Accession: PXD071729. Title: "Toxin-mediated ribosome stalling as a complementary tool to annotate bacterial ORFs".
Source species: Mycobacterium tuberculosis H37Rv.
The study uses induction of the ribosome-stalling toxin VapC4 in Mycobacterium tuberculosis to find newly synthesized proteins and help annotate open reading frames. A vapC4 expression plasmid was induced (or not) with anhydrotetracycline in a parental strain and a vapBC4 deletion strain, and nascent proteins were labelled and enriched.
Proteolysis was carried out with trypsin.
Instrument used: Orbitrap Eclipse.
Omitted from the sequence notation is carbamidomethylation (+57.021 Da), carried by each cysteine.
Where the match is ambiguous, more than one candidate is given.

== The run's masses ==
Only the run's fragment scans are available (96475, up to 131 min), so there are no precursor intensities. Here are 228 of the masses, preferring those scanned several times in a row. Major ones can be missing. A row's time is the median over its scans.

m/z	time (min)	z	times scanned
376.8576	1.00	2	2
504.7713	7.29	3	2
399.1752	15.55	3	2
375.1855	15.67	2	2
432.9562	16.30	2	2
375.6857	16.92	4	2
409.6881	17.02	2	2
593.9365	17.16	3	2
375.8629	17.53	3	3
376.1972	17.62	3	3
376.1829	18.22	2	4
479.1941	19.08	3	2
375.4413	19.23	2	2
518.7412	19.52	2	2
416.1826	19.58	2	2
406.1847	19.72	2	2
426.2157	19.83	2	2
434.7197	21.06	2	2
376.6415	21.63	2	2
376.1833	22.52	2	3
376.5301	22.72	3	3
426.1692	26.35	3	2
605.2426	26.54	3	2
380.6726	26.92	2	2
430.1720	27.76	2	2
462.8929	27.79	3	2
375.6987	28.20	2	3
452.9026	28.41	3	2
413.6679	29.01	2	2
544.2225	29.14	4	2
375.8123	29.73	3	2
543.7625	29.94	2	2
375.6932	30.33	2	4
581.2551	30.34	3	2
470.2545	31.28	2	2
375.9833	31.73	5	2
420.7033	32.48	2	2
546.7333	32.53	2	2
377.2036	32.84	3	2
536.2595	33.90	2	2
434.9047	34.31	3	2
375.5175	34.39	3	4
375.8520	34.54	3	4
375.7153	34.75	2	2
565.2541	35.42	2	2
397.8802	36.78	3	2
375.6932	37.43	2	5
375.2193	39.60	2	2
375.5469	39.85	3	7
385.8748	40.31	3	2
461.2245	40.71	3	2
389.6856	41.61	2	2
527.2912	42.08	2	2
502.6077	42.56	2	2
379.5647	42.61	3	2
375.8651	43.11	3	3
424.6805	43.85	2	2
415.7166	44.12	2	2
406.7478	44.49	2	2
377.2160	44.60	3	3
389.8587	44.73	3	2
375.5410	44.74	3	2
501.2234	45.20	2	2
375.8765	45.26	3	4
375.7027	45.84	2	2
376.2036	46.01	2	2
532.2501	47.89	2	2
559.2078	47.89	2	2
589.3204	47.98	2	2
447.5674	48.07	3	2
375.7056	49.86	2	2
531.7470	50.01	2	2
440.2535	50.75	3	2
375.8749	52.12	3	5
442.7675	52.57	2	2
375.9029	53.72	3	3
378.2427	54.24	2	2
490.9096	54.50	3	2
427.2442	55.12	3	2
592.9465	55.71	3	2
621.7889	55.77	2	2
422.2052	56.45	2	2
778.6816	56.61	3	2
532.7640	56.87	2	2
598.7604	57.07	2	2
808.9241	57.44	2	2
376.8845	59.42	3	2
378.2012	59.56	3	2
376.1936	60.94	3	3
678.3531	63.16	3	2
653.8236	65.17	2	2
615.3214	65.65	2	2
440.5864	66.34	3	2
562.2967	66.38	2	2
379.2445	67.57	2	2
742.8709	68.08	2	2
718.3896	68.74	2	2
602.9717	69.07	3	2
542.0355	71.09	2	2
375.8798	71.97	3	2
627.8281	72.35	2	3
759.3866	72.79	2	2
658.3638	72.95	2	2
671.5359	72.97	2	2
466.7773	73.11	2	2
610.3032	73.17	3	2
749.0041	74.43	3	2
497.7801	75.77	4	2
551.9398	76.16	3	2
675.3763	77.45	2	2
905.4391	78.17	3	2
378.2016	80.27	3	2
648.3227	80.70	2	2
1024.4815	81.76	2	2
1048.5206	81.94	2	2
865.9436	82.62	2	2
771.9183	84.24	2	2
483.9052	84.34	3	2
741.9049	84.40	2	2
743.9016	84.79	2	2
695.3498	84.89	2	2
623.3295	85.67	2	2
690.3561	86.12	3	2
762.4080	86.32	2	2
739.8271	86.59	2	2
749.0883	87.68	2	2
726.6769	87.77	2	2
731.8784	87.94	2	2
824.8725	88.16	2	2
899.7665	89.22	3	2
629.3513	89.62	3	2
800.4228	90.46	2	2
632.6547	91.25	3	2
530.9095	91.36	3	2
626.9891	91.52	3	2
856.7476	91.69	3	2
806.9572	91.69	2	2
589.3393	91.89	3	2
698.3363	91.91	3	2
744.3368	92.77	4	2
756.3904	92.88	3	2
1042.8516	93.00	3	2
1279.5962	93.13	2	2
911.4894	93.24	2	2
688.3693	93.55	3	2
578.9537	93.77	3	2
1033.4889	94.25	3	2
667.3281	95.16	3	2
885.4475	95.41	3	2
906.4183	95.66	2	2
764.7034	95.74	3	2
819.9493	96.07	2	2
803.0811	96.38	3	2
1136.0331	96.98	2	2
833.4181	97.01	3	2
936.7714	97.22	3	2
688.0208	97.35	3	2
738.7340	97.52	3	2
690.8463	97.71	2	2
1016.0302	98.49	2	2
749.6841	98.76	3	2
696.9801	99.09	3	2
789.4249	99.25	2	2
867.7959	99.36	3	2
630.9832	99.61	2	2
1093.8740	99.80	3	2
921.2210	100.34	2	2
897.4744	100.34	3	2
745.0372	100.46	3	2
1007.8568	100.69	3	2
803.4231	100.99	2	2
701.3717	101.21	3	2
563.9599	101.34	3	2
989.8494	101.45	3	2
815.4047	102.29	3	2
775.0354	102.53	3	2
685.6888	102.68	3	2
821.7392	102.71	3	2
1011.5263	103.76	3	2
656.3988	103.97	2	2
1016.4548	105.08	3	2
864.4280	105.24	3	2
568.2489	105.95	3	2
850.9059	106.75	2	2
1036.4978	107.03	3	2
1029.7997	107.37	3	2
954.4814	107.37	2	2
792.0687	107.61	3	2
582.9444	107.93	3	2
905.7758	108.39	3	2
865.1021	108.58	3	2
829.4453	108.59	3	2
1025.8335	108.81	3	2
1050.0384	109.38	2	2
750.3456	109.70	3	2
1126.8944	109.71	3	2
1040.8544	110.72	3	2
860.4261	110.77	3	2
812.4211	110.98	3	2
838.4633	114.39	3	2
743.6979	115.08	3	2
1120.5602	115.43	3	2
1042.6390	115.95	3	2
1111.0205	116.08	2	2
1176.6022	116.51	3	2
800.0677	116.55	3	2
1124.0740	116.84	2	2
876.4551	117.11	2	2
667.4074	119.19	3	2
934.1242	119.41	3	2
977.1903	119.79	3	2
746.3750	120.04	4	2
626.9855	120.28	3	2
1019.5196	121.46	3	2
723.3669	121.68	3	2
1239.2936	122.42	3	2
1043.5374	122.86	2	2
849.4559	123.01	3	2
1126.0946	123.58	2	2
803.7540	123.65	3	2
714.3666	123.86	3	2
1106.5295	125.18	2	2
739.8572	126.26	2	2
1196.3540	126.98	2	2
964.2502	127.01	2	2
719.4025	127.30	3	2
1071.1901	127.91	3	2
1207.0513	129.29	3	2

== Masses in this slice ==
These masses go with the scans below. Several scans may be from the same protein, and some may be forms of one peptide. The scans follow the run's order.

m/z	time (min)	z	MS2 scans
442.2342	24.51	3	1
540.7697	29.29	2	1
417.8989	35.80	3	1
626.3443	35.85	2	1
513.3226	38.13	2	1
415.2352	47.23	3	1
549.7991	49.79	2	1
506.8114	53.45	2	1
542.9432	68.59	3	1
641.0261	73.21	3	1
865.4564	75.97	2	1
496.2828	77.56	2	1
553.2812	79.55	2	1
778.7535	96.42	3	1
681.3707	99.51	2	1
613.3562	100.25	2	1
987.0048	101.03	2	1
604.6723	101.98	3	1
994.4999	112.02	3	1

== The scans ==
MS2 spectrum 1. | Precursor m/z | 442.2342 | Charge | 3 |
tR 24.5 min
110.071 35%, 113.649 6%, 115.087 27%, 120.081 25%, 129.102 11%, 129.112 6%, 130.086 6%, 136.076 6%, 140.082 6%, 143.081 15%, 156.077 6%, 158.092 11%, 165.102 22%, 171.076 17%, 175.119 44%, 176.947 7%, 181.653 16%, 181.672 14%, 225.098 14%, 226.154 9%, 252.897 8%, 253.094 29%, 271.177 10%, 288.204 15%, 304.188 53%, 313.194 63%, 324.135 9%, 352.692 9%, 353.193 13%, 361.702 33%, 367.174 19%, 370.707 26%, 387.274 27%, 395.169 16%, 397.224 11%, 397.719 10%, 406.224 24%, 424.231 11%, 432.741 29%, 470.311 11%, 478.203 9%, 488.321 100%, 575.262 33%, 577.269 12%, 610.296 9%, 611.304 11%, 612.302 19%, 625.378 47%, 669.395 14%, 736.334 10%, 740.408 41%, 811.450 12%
Annotated peaks: -
ID: not identified
A peptide near this m/z would explain some peaks: AADHTVLR (2+, m/z 441.74): 143.081 -> b2+, 175.119 -> y1+, 288.204 -> y2+, 387.274 -> y3+, 395.169 -> b4+, 488.321 -> y4+, 625.378 -> y5+, 740.408 -> y6+

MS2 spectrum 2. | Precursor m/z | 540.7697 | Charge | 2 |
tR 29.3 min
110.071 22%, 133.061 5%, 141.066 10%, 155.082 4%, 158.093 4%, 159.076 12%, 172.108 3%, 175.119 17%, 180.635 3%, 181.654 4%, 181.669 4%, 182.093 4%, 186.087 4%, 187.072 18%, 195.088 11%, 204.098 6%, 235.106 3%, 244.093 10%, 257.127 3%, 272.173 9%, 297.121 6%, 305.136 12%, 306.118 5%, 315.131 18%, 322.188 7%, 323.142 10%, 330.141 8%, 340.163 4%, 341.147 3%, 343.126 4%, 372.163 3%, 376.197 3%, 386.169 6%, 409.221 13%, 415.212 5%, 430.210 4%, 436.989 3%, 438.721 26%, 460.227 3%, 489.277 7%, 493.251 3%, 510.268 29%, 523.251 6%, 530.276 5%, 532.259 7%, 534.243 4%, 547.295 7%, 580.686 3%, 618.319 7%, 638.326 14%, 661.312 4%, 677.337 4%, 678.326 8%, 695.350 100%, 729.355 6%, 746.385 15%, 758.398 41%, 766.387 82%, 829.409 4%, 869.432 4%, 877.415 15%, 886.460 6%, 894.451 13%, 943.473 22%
Annotated peaks: 175.119 -> y1+ +R, 322.188 -> y2+ +F, 547.295 -> y4+ +PQ, 758.398 -> y6+ +PN, 886.460 -> y7+ +Q, 943.473 -> y8+ +G, 195.088 -> b2+ +HG, 323.142 -> b3+ +Q, 534.243 -> b5+ +PN, 158.093 -> y1-NH3+, 530.276 -> y4-NH3+, 869.432 -> y7-NH3+, 305.136 -> b3-H2O+, 306.118 -> b3-NH3+, 532.259 -> precursor-NH3++, 340.163 -> internal QPN, 110.071 -> imm H
ID: HGQPNPQFR (0.99)
From: Possible membrane protein (Rv3675, I6YCQ7)
Apparently also in the isolation window: ADQAGQTSFR (2+, m/z 540.76): 187.072 -> b2+, 315.131 -> b3+, 386.169 -> b4+, 409.221 -> y3+, 510.268 -> y4+, 638.326 -> y5+, 695.350 -> y6+, 766.387 -> y7+

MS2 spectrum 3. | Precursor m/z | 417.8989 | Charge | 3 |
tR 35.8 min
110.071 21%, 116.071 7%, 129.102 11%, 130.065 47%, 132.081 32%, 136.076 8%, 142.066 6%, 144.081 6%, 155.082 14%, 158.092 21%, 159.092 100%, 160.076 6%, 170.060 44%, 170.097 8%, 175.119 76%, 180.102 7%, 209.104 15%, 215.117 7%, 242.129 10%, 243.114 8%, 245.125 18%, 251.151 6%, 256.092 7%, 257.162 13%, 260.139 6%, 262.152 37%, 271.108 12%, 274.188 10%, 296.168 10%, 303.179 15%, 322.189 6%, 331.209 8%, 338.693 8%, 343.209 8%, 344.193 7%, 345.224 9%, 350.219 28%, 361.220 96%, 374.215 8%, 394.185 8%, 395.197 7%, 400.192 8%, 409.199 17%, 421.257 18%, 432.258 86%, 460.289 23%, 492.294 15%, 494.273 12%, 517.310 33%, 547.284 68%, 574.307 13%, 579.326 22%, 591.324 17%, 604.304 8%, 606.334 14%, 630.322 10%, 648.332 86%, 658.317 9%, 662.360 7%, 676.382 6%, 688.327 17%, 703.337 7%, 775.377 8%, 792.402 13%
Annotated peaks: 175.119 -> y1+ +R, 262.152 -> y2+ +S, 361.220 -> y3+ +V, 460.289 -> y4+ +V, 517.310 -> y5+ +G, 350.219 -> b3+ +VLH, 421.257 -> b4+ +A, 492.294 -> b5+ +A, 606.334 -> b6+ +N, 792.402 -> b8+ +EG, 158.092 -> y1-NH3+, 245.125 -> y2-NH3+, 343.209 -> y3-H2O+, 344.193 -> y3-NH3+, 775.377 -> b8-NH3+, 322.189 -> internal LHA, 394.185 -> internal HAAN, 110.071 -> imm H
ID: VLHAANEGVVSR (0.99)
From: dTDP-4-dehydrorhamnose reductase (rmlD, P9WH09)
Apparently also in the isolation window: ATAPYGVR (2+, m/z 417.73): 274.188 -> y2+, 331.209 -> y3+, 494.273 -> y4+, 591.324 -> y5+, 662.360 -> y6+

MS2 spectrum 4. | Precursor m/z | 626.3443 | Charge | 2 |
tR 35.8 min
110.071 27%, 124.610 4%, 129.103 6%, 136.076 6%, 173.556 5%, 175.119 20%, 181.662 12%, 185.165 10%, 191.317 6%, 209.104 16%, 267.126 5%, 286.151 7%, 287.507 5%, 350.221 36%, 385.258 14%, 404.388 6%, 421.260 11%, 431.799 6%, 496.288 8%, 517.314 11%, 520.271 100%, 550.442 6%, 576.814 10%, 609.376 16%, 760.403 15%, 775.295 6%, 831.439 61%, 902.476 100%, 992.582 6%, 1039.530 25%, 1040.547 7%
Same neutral mass as scan 3, in a different charge state and at about the same time. Recurring here: that scan's b3+, b4+, y1+ and y5+.
Annotated peaks: 175.119 -> y1+ +R, 517.314 -> y5+, 760.403 -> y7+ +NE, 831.439 -> y8+ +A, 902.476 -> y9+ +A, 1039.530 -> y10+ +H, 520.271 -> y10++, 576.814 -> y11++ +L, 350.221 -> b3+ +VLH, 421.260 -> b4+ +A, 185.165 -> a2+, 209.104 -> internal HA, 110.071 -> imm H
ID: VLHAANEGVVSR (0.99)
From: dTDP-4-dehydrorhamnose reductase (rmlD, P9WH09)

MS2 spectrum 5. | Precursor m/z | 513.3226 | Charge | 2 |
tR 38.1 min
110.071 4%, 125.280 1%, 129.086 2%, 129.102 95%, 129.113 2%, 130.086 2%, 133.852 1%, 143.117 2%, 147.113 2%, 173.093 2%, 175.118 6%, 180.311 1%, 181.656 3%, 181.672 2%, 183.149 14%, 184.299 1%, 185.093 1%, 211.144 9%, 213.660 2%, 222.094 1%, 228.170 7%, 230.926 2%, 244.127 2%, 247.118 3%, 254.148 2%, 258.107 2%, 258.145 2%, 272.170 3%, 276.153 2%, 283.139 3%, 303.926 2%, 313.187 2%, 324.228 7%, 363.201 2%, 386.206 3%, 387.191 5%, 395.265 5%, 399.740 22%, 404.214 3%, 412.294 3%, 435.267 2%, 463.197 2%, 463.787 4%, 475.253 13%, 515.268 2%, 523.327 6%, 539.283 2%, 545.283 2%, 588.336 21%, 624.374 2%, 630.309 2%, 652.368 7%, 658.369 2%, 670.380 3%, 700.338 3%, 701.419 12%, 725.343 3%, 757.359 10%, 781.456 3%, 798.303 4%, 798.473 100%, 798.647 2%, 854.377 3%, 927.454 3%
Annotated peaks: 147.113 -> y1+ +K, 276.153 -> y2+ +E, 404.214 -> y3+ +Q, 475.253 -> y4+ +A, 588.336 -> y5+ +L, 701.419 -> y6+ +L, 798.473 -> y7+ +P, 399.740 -> y7++, 463.787 -> y8++ +K, 228.170 -> b2+ +VK, 129.102 -> y1-H2O+, 130.086 -> y1-NH3+, 258.145 -> y2-H2O+, 386.206 -> y3-H2O+, 387.191 -> y3-NH3+, 211.144 -> b2-NH3+, 258.107 -> internal QE, 313.187 -> internal LAQ, 324.228 -> internal PLL, 395.265 -> internal PLLA, 523.327 -> internal PLLAQ, 652.368 -> internal PLLAQE
ID: VKPLLAQEK (0.99)
From: Uncharacterized protein Rv2219 (Rv2219, P9WLI1)

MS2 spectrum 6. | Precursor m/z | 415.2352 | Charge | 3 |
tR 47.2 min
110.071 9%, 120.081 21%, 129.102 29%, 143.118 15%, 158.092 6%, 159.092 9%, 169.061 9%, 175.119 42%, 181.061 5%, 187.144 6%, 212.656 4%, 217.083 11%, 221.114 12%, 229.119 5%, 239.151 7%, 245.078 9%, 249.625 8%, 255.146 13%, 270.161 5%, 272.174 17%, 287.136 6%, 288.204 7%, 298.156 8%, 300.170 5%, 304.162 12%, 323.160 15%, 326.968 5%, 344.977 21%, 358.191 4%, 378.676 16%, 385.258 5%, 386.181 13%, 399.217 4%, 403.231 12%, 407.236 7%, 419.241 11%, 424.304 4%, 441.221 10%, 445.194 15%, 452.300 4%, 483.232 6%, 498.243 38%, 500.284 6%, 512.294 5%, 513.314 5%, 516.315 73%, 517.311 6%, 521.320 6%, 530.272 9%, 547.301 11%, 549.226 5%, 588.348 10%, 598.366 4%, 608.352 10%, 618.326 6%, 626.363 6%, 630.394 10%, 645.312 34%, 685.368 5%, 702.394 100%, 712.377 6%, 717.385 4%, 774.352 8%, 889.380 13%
Annotated peaks: 175.119 -> y1+ +R, 272.174 -> y2+ +P, 419.241 -> y3+ +F, 547.301 -> y4+ +Q, 452.300 -> b4+, 626.363 -> b6+ +SS, 158.092 -> y1-NH3+, 255.146 -> y2-NH3+, 530.272 -> y4-NH3+, 239.151 -> b2-NH3+, 120.081 -> b2-NH3++, 521.320 -> b5-H2O+, 608.352 -> b6-H2O+, 424.304 -> a4+, 598.366 -> a6+, 287.136 -> internal SAQ
ID: VRPVSSAQFPR (0.99)
From: dTDP-4-dehydrorhamnose reductase (rmlD, P9WH09)

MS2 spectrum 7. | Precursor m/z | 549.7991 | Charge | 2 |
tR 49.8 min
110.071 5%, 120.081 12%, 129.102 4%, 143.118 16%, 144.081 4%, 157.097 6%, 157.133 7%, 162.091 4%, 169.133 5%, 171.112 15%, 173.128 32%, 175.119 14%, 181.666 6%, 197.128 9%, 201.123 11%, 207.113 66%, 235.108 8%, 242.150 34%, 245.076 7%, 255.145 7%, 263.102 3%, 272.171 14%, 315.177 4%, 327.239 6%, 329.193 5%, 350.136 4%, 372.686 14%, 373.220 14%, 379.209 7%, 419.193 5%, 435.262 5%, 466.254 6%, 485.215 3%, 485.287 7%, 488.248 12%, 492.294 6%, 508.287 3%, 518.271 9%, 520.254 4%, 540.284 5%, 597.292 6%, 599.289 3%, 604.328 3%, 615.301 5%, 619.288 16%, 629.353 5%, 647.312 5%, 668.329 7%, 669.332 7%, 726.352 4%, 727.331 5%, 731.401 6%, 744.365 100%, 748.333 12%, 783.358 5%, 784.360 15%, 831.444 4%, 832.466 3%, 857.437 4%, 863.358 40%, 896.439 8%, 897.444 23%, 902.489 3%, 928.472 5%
Annotated peaks: 175.119 -> y1+ +R, 518.271 -> y4+ +SQQ, 647.312 -> y5+ +E, 744.365 -> y6+ +P, 372.686 -> y6++, 857.437 -> y7+ +I, 928.472 -> y8+ +A, 171.112 -> b2+ +GL, 242.150 -> b3+ +A, 726.352 -> y6-H2O+, 727.331 -> y6-NH3+, 143.118 -> a2+
ID: GLAIPESQQR (0.99)
From: Uncharacterized HTH-type transcriptional regulator Rv0377 (Rv0377, P9WMF7)
Apparently also in the isolation window: SFDEMDTPR (2+, m/z 549.23): 235.108 -> b2+, 272.171 -> y2+, 350.136 -> b3+, 373.220 -> y3+, 488.248 -> y4+, 619.288 -> y5+, 748.333 -> y6+, 863.358 -> y7+

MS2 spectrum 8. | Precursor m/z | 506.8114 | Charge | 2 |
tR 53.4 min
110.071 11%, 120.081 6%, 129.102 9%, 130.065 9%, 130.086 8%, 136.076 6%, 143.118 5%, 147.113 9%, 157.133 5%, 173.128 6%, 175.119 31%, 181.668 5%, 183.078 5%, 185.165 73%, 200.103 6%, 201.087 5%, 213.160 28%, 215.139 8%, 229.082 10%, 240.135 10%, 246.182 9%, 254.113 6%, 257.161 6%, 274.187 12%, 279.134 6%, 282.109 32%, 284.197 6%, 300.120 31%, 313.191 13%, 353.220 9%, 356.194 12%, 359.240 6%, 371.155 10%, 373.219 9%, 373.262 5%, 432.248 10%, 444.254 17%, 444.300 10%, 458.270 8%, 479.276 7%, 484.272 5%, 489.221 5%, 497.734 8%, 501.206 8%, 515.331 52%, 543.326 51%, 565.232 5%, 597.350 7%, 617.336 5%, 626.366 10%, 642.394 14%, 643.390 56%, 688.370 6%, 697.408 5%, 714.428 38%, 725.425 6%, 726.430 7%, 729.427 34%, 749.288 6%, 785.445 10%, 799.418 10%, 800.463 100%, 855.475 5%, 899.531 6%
Annotated peaks: 175.119 -> y1+ +R, 373.219 -> y3+ +PT, 444.254 -> y4+ +A, 543.326 -> y5+ +V, 642.394 -> y6+ +V, 729.427 -> y7+ +S, 800.463 -> y8+ +A, 899.531 -> y9+ +V, 213.160 -> b2+ +LV, 284.197 -> b3+ +A, 356.194 -> y3-NH3+, 353.220 -> b4-H2O+, 185.165 -> a2+
ID: LVASVVAPTR (0.99)
From: Enoyl-CoA hydratase ChsH3 (chsH3, Q6MWW2)

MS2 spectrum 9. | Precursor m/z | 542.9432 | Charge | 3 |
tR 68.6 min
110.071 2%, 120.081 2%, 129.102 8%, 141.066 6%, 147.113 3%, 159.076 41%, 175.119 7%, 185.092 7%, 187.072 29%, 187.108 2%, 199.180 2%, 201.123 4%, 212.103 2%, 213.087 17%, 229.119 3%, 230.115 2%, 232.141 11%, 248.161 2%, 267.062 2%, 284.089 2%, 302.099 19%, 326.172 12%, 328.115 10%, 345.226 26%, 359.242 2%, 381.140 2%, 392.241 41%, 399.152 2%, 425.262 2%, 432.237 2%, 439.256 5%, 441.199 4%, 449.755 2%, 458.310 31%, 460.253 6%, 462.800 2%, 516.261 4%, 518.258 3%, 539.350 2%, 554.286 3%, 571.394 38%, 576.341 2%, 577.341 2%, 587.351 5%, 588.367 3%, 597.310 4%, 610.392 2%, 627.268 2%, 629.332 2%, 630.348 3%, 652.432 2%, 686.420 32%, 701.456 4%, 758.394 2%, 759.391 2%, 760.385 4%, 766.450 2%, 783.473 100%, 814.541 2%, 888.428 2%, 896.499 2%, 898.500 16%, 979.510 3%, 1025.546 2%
Annotated peaks: 175.119 -> y1+ +R, 460.253 -> y4+ +PTS, 597.310 -> y5+ +H, 896.499 -> y8+ +LSV, 1025.546 -> y9+ +E, 187.072 -> b2+ +AD, 302.099 -> b3+ +D, 284.089 -> b3-H2O+, 159.076 -> a2+, 110.071 -> imm H
ID: ADDLSVELSVHPTSR selected as M+1 (0.99)
From: Uncharacterized HTH-type transcriptional regulator Rv0377 (Rv0377, P9WMF7)

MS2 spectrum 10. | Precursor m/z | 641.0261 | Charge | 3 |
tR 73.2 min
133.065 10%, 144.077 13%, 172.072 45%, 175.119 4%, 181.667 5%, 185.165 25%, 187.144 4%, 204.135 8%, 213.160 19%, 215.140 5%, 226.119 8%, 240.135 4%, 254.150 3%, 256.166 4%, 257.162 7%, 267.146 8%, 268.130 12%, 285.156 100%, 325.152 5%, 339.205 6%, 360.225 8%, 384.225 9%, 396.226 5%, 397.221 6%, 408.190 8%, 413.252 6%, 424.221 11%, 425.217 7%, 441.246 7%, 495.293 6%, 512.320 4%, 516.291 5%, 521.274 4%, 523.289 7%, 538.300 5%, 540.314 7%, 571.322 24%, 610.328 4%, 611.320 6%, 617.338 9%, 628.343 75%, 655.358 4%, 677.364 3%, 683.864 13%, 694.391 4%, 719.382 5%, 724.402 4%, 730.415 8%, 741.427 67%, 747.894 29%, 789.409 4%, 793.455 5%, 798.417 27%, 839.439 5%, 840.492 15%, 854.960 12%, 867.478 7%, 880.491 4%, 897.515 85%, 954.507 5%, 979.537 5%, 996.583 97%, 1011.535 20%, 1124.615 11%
Annotated peaks: 175.119 -> y1+ +R, 516.291 -> y5+, 617.338 -> y6+ +T, 730.415 -> y7+ +L, 867.478 -> y8+ +H, 954.507 -> y9+ +S, 1011.535 -> y10+ +G, 1124.615 -> y11+ +L, 655.358 -> y13++ +GQ, 683.864 -> y14++ +G, 719.382 -> y15++ +A, 747.894 -> y16++ +G, 798.417 -> y17++ +T, 854.960 -> y18++ +I, 213.160 -> b2+ +LV, 789.409 -> y17-H2O++, 694.391 -> b15-H2O++, 185.165 -> a2+
ID: LVITGAGGQLGSHLTAQAAR (0.99)
From: dTDP-4-dehydrorhamnose reductase (rmlD, P9WH09)
Apparently also in the isolation window: NGIVGVIGPNGVGK (2+, m/z 640.87): 172.072 -> b2+, 204.135 -> y2+, 285.156 -> b3+, 360.225 -> y4+, 384.225 -> b4+, 441.246 -> b5+, 540.314 -> b6+, 571.322 -> y6+, 628.343 -> y7+, 741.427 -> y8+, 840.492 -> y9+, 897.515 -> y10+, 996.583 -> y11+

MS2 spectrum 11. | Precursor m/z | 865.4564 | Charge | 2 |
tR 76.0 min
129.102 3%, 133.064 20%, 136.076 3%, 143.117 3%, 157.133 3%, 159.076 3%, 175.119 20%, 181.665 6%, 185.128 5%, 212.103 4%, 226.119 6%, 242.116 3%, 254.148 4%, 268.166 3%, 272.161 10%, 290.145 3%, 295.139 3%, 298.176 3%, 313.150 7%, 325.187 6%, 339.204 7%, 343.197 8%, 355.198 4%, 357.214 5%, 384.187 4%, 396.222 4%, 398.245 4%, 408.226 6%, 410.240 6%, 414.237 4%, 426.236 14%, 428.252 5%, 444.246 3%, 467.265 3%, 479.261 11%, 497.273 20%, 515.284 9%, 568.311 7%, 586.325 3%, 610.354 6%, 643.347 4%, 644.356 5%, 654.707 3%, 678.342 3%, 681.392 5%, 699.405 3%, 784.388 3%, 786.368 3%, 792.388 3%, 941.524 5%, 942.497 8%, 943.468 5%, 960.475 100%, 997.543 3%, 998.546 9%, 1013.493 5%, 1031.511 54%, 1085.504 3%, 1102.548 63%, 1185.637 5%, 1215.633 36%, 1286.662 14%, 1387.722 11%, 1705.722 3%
Annotated peaks: 175.119 -> y1+ +R, 290.145 -> y2+ +D, 678.342 -> y6+, 792.388 -> y7+ +N, 960.475 -> y9+ +PA, 1031.511 -> y10+ +A, 1102.548 -> y11+ +A, 1215.633 -> y12+ +L, 1286.662 -> y13+ +A, 1387.722 -> y14+ +T, 159.076 -> b2+ +SA, 272.161 -> b3+ +L, 343.197 -> b4+ +A, 444.246 -> b5+ +T, 515.284 -> b6+ +A, 699.405 -> b8+ +LA, 1013.493 -> y10-H2O+, 254.148 -> b3-H2O+, 325.187 -> b4-H2O+, 426.236 -> b5-H2O+, 497.273 -> b6-H2O+, 610.354 -> b7-H2O+, 681.392 -> b8-H2O+, 157.133 -> internal AL-CO, 185.128 -> internal AL, 357.214 -> internal ALAT
ID: SALATALAAPANSTSIDR (0.99)
From: dTDP-4-dehydrorhamnose reductase (rmlD, P9WH09)

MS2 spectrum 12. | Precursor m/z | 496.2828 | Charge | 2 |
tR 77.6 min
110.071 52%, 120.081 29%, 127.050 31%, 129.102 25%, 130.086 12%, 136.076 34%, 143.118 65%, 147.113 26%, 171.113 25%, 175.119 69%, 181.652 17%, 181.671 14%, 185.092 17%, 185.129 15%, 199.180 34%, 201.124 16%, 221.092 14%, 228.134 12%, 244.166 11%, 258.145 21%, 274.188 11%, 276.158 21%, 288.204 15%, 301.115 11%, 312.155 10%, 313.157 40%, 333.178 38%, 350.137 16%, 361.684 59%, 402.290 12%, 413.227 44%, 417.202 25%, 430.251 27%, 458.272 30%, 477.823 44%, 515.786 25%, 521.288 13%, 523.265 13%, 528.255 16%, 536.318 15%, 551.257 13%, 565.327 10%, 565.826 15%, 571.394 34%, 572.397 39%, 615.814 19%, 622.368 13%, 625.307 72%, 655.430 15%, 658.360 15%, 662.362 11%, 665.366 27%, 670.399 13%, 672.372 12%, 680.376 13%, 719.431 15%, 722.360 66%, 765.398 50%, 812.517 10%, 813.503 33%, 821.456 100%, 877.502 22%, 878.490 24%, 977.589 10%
Annotated peaks: 175.119 -> y1+ +R, 536.318 -> y4+ +FLT, 665.366 -> y5+ +E, 333.178 -> y5++, 821.456 -> y7+ +GV, 171.113 -> b2+ +AV, 228.134 -> b3+ +G, 143.118 -> a2+, 120.081 -> imm F
ID: AVGVEFLTR (0.45); AVGIDLFTR (0.10); anything else (0.45)
More than one sequence is compatible with the scan.
From: Putative S-adenosyl-L-methionine-dependent methyltransferase Rv3787c (Rv3787c, P9WFH3), if the peptide is right

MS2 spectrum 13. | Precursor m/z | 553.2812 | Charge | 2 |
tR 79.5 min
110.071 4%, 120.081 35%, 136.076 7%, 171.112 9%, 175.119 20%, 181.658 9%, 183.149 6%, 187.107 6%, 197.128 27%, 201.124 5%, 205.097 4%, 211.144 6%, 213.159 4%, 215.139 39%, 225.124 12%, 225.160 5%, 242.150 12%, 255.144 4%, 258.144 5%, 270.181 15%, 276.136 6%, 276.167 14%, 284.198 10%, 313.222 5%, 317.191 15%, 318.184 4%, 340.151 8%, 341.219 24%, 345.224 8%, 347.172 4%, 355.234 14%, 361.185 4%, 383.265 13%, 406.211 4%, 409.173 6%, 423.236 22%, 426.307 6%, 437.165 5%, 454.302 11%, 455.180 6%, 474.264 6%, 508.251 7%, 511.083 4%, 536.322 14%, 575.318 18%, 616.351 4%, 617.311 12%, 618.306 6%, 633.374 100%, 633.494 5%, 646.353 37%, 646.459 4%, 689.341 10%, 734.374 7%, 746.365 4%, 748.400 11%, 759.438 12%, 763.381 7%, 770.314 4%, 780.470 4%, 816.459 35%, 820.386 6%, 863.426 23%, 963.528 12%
Annotated peaks: 175.119 -> y1+ +R, 276.167 -> y2+ +T, 423.236 -> y3+ +F, 536.322 -> y4+ +L, 633.374 -> y5+ +P, 317.191 -> y5++, 748.400 -> y6+ +D, 863.426 -> y7+ +D, 406.211 -> y3-NH3+, 616.351 -> y5-NH3+, 225.124 -> b2-H2O+, 340.151 -> b3-H2O+, 455.180 -> b4-H2O+, 215.139 -> a2+, 183.149 -> internal PL-CO, 211.144 -> internal PL, 120.081 -> imm F
ID: ELDDPLFTR (0.99)
From: Uncharacterized HTH-type transcriptional regulator Rv0377 (Rv0377, P9WMF7)
Apparently also in the isolation window: AAFGLATEIGR (2+, m/z 553.30): 345.224 -> y3+, 347.172 -> b4+, 575.318 -> y5+, 646.353 -> y6+, 759.438 -> y7+, 816.459 -> y8+, 963.528 -> y9+

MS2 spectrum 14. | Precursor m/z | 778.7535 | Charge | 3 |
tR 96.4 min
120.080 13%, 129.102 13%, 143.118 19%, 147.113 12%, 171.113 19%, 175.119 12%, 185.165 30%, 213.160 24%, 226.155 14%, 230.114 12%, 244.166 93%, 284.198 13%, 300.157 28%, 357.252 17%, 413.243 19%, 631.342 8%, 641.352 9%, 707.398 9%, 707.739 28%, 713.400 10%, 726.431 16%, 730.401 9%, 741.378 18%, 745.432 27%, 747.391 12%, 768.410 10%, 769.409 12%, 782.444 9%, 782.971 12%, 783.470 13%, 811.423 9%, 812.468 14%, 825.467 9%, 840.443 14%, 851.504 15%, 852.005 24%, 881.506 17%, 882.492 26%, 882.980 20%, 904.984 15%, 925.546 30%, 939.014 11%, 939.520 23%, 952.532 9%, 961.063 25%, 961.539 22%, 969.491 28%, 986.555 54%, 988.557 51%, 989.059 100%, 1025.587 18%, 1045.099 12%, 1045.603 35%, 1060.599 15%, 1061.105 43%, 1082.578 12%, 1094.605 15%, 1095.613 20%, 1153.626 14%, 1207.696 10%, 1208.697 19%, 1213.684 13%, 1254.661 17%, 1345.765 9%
Annotated peaks: 175.119 -> y1+ +R, 741.378 -> y7+, 840.443 -> y8+ +V, 969.491 -> y9+ +E, 1082.578 -> y10+ +I, 1153.626 -> y11+ +A, 1254.661 -> y12+ +T, 904.984 -> y17++, 961.539 -> y18++ +L, 171.113 -> b2+ +AV, 300.157 -> b3+ +E, 413.243 -> b4+ +I, 952.532 -> b9+, 747.391 -> y14-NH3++, 811.423 -> y15-NH3++, 143.118 -> a2+
ID: AVEILGLQQQTAIEVTEAAHGR (0.99)
From: Uncharacterized HTH-type transcriptional regulator Rv0377 (Rv0377, P9WMF7)

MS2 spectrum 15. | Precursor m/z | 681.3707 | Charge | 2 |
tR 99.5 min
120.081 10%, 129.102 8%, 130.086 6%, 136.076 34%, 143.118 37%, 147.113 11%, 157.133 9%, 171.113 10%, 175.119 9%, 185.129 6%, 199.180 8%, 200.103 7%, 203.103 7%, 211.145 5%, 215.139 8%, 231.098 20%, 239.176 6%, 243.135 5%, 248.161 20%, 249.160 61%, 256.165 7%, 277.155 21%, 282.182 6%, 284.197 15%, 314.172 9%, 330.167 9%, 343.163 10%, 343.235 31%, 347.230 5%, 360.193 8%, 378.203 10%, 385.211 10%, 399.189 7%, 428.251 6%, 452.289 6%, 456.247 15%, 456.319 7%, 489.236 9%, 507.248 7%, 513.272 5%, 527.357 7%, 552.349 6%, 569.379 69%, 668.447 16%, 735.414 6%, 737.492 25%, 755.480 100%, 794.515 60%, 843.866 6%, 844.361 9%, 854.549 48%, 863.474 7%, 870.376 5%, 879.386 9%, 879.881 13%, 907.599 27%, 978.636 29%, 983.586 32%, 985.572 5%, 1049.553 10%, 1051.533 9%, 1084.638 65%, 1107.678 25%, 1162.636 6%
Annotated peaks: 175.119 -> y1+ +R, 735.414 -> y6+, 863.474 -> y7+ +Q, 1049.553 -> y8+ +W, 1162.636 -> y9+ +L, 200.103 -> b2+ +AQ, 120.081 -> imm F
ID: AQLWQAFTLQR (0.90)
From: Uncharacterized protein Rv2219 (Rv2219, P9WLI1)
Apparently also in the isolation window: AAIEALGPIALPVK (2+, m/z 681.92): 147.113 -> y1+, 256.165 -> b3+, 343.235 -> y3+, 385.211 -> b4+, 456.247 -> b5+, 456.319 -> y4+, 527.357 -> y5+, 737.492 -> y7+, 794.515 -> y8+, 907.599 -> y9+, 978.636 -> y10+, 1107.678 -> y11+

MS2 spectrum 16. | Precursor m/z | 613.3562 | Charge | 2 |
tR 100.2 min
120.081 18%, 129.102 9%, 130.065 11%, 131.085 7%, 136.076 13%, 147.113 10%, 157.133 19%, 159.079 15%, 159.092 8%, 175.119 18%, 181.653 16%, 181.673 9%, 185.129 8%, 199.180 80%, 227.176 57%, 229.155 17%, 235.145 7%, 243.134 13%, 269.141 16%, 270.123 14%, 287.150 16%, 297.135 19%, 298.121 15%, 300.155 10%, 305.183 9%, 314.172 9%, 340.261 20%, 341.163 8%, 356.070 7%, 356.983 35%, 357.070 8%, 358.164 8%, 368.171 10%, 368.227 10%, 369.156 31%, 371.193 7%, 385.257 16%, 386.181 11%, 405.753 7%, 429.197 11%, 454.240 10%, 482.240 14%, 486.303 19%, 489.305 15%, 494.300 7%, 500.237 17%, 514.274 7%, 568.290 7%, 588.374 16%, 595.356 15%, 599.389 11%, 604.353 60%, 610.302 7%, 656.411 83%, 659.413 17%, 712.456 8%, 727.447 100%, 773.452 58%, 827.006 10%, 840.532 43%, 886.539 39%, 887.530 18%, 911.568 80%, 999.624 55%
Annotated peaks: 175.119 -> y1+ +R, 385.257 -> y3+ +PL, 486.303 -> y4+ +T, 599.389 -> y5+ +L, 656.411 -> y6+ +G, 727.447 -> y7+ +A, 840.532 -> y8+ +L, 911.568 -> y9+ +A, 386.181 -> b3+ +QWA, 368.227 -> y3-NH3+, 297.135 -> b2-H2O+, 298.121 -> b2-NH3+, 368.171 -> b3-H2O+, 369.156 -> b3-NH3+, 482.240 -> b4-NH3+, 610.302 -> b6-NH3+, 287.150 -> a2+, 604.353 -> precursor-H2O++, 157.133 -> internal AL-CO, 185.129 -> internal AL, 159.092 -> imm W
ID: QWALAGLTPLR (0.99)
From: dTDP-4-dehydrorhamnose reductase (rmlD, P9WH09)

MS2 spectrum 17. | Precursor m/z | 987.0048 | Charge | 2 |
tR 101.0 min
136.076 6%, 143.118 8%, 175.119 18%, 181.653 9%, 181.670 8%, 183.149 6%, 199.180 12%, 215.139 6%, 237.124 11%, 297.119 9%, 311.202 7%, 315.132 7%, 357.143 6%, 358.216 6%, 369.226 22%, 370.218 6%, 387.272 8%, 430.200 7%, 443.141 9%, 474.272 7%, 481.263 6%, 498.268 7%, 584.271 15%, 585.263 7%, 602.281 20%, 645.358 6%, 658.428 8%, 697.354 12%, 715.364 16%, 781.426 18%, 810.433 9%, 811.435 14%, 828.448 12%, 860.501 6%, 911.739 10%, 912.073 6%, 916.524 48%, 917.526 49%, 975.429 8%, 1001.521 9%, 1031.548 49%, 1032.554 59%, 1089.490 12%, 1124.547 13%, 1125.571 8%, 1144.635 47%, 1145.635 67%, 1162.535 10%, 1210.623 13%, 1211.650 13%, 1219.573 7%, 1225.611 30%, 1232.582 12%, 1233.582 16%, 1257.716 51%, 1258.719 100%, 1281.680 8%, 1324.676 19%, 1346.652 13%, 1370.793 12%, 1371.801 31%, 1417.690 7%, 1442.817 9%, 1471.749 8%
Annotated peaks: 175.119 -> y1+ +R, 369.226 -> y3+ +PP, 498.268 -> y4+ +E, 781.426 -> y7+ +SPV, 1124.547 -> y10+ +DLD, 1225.611 -> y11+ +T, 1324.676 -> y12+ +V, 1471.749 -> y13+ +F, 136.076 -> imm Y
ID: YAGPLFVTDLDSPVEPPR (0.90)
From: Possible membrane protein (Rv3675, I6YCQ7)
Apparently also in the isolation window: GLGSDTAILLDGGGSSAIVLR (2+, m/z 986.54): 387.272 -> y3+, 602.281 -> b7+, 658.428 -> y6+, 715.364 -> b8+, 828.448 -> b9+, 916.524 -> y10+, 1031.548 -> y11+, 1144.635 -> y12+, 1257.716 -> y13+

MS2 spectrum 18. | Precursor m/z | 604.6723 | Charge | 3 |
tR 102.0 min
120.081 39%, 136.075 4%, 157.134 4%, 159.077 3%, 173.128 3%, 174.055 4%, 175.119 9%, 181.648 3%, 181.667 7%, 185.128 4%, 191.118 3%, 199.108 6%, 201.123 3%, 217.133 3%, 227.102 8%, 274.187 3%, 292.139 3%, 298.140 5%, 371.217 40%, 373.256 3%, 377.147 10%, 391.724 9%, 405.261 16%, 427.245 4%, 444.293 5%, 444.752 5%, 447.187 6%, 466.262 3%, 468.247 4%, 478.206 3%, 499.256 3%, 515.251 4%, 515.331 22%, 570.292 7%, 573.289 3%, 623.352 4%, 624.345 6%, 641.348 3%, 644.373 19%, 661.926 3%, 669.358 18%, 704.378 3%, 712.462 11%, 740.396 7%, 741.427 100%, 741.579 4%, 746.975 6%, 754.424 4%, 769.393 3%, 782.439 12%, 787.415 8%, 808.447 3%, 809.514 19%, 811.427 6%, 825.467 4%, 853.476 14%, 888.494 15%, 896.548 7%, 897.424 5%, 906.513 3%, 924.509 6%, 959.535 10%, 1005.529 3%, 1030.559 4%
Annotated peaks: 175.119 -> y1+ +R, 274.187 -> y2+ +V, 373.256 -> y3+ +V, 444.293 -> y4+ +A, 515.331 -> y5+ +A, 644.373 -> y6+ +E, 741.427 -> y7+ +P, 371.217 -> y7++, 888.494 -> y8+ +F, 444.752 -> y8++, 959.535 -> y9+ +A, 1030.559 -> y10+ +A, 185.128 -> b2+ +LA, 499.256 -> b5+ +GEQ, 570.292 -> b6+ +A, 669.358 -> b7+ +V, 782.439 -> b8+ +L, 853.476 -> b9+ +A, 924.509 -> b10+ +A, 906.513 -> b10-H2O+, 157.134 -> a2+, 199.108 -> internal PE-CO, 227.102 -> internal PE, 298.140 -> internal PEA, 468.247 -> internal PEAAV, 120.081 -> imm F
ID: LAGEQAVLAAFPEAAVVR (0.99)
From: dTDP-4-dehydrorhamnose reductase (rmlD, P9WH09)

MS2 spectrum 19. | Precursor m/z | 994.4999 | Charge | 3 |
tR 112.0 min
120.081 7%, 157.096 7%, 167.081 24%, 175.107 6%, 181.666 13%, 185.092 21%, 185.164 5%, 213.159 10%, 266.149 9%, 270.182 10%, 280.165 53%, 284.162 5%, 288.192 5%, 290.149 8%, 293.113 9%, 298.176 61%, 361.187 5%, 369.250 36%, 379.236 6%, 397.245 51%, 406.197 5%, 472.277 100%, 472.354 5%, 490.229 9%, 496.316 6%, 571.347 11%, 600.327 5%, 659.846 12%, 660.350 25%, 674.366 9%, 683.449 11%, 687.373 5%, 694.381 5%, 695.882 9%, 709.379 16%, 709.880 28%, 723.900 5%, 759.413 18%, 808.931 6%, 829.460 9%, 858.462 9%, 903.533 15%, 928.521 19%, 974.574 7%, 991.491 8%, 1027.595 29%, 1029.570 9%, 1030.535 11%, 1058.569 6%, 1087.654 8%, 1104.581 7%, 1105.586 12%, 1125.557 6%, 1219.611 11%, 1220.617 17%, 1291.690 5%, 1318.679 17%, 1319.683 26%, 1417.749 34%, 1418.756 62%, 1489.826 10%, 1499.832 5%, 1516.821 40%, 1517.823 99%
Annotated peaks: -
ID: no confident match
A peptide near this m/z would explain some peaks: AAFAEPGPHLIDVVVPSLVG (2+, m/z 994.55): 175.107 -> y2+, 288.192 -> y3+, 290.149 -> b3+, 361.187 -> b4+, 472.277 -> y5+, 490.229 -> b5+, 571.347 -> y6+, 1104.581 -> b11+, 1219.611 -> b12+, 1318.679 -> b13+, 1417.749 -> b14+, 1516.821 -> b15+

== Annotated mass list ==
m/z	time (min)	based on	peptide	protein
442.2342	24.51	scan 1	no label	-
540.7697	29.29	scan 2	HGQPNPQFR	Possible membrane protein (I6YCQ7)
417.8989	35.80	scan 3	VLHAANEGVVSR	rmlD
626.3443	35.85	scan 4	VLHAANEGVVSR	rmlD
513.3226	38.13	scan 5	VKPLLAQEK	Rv2219
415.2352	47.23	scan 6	VRPVSSAQFPR	rmlD
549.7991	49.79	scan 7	GLAIPESQQR	Rv0377
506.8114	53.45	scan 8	LVASVVAPTR	chsH3
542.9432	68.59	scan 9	ADDLSVELSVHPTSR selected as M+1	Rv0377
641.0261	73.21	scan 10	LVITGAGGQLGSHLTAQAAR	rmlD
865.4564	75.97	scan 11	SALATALAAPANSTSIDR	rmlD
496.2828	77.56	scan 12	AVGVEFLTR (only a guess)	Rv3787c, if the peptide is right
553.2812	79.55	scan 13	ELDDPLFTR	Rv0377
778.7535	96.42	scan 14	AVEILGLQQQTAIEVTEAAHGR	Rv0377
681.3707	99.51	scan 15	AQLWQAFTLQR	Rv2219
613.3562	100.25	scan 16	QWALAGLTPLR	rmlD
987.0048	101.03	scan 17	YAGPLFVTDLDSPVEPPR	Possible membrane protein (I6YCQ7)
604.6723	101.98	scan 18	LAGEQAVLAAFPEAAVVR	rmlD
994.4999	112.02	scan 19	no label	-

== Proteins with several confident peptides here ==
- Scans 2 and 17: 2 peptides of Possible membrane protein (Rv3675, I6YCQ7). These scans cover residues 91-117 of its 125 residues.
- Scans 3, 4, 6, 10, 11, 16 and 18: 6 peptides of dTDP-4-dehydrorhamnose reductase (rmlD, P9WH09). These scans cover residues 8-27, 137-154, 213-224, 242-252, 266-276 and 280-297 of its 304 residues.
- Scans 5 and 15: 2 peptides of Uncharacterized protein Rv2219 (Rv2219, P9WLI1). These scans cover residues 30-40 and 157-165 of its 250 residues.
- Scans 7, 9, 13 and 14: 4 peptides of Uncharacterized HTH-type transcriptional regulator Rv0377 (Rv0377, P9WMF7). These scans cover residues 42-50, 68-89, 116-130 and 212-221 of its 321 residues.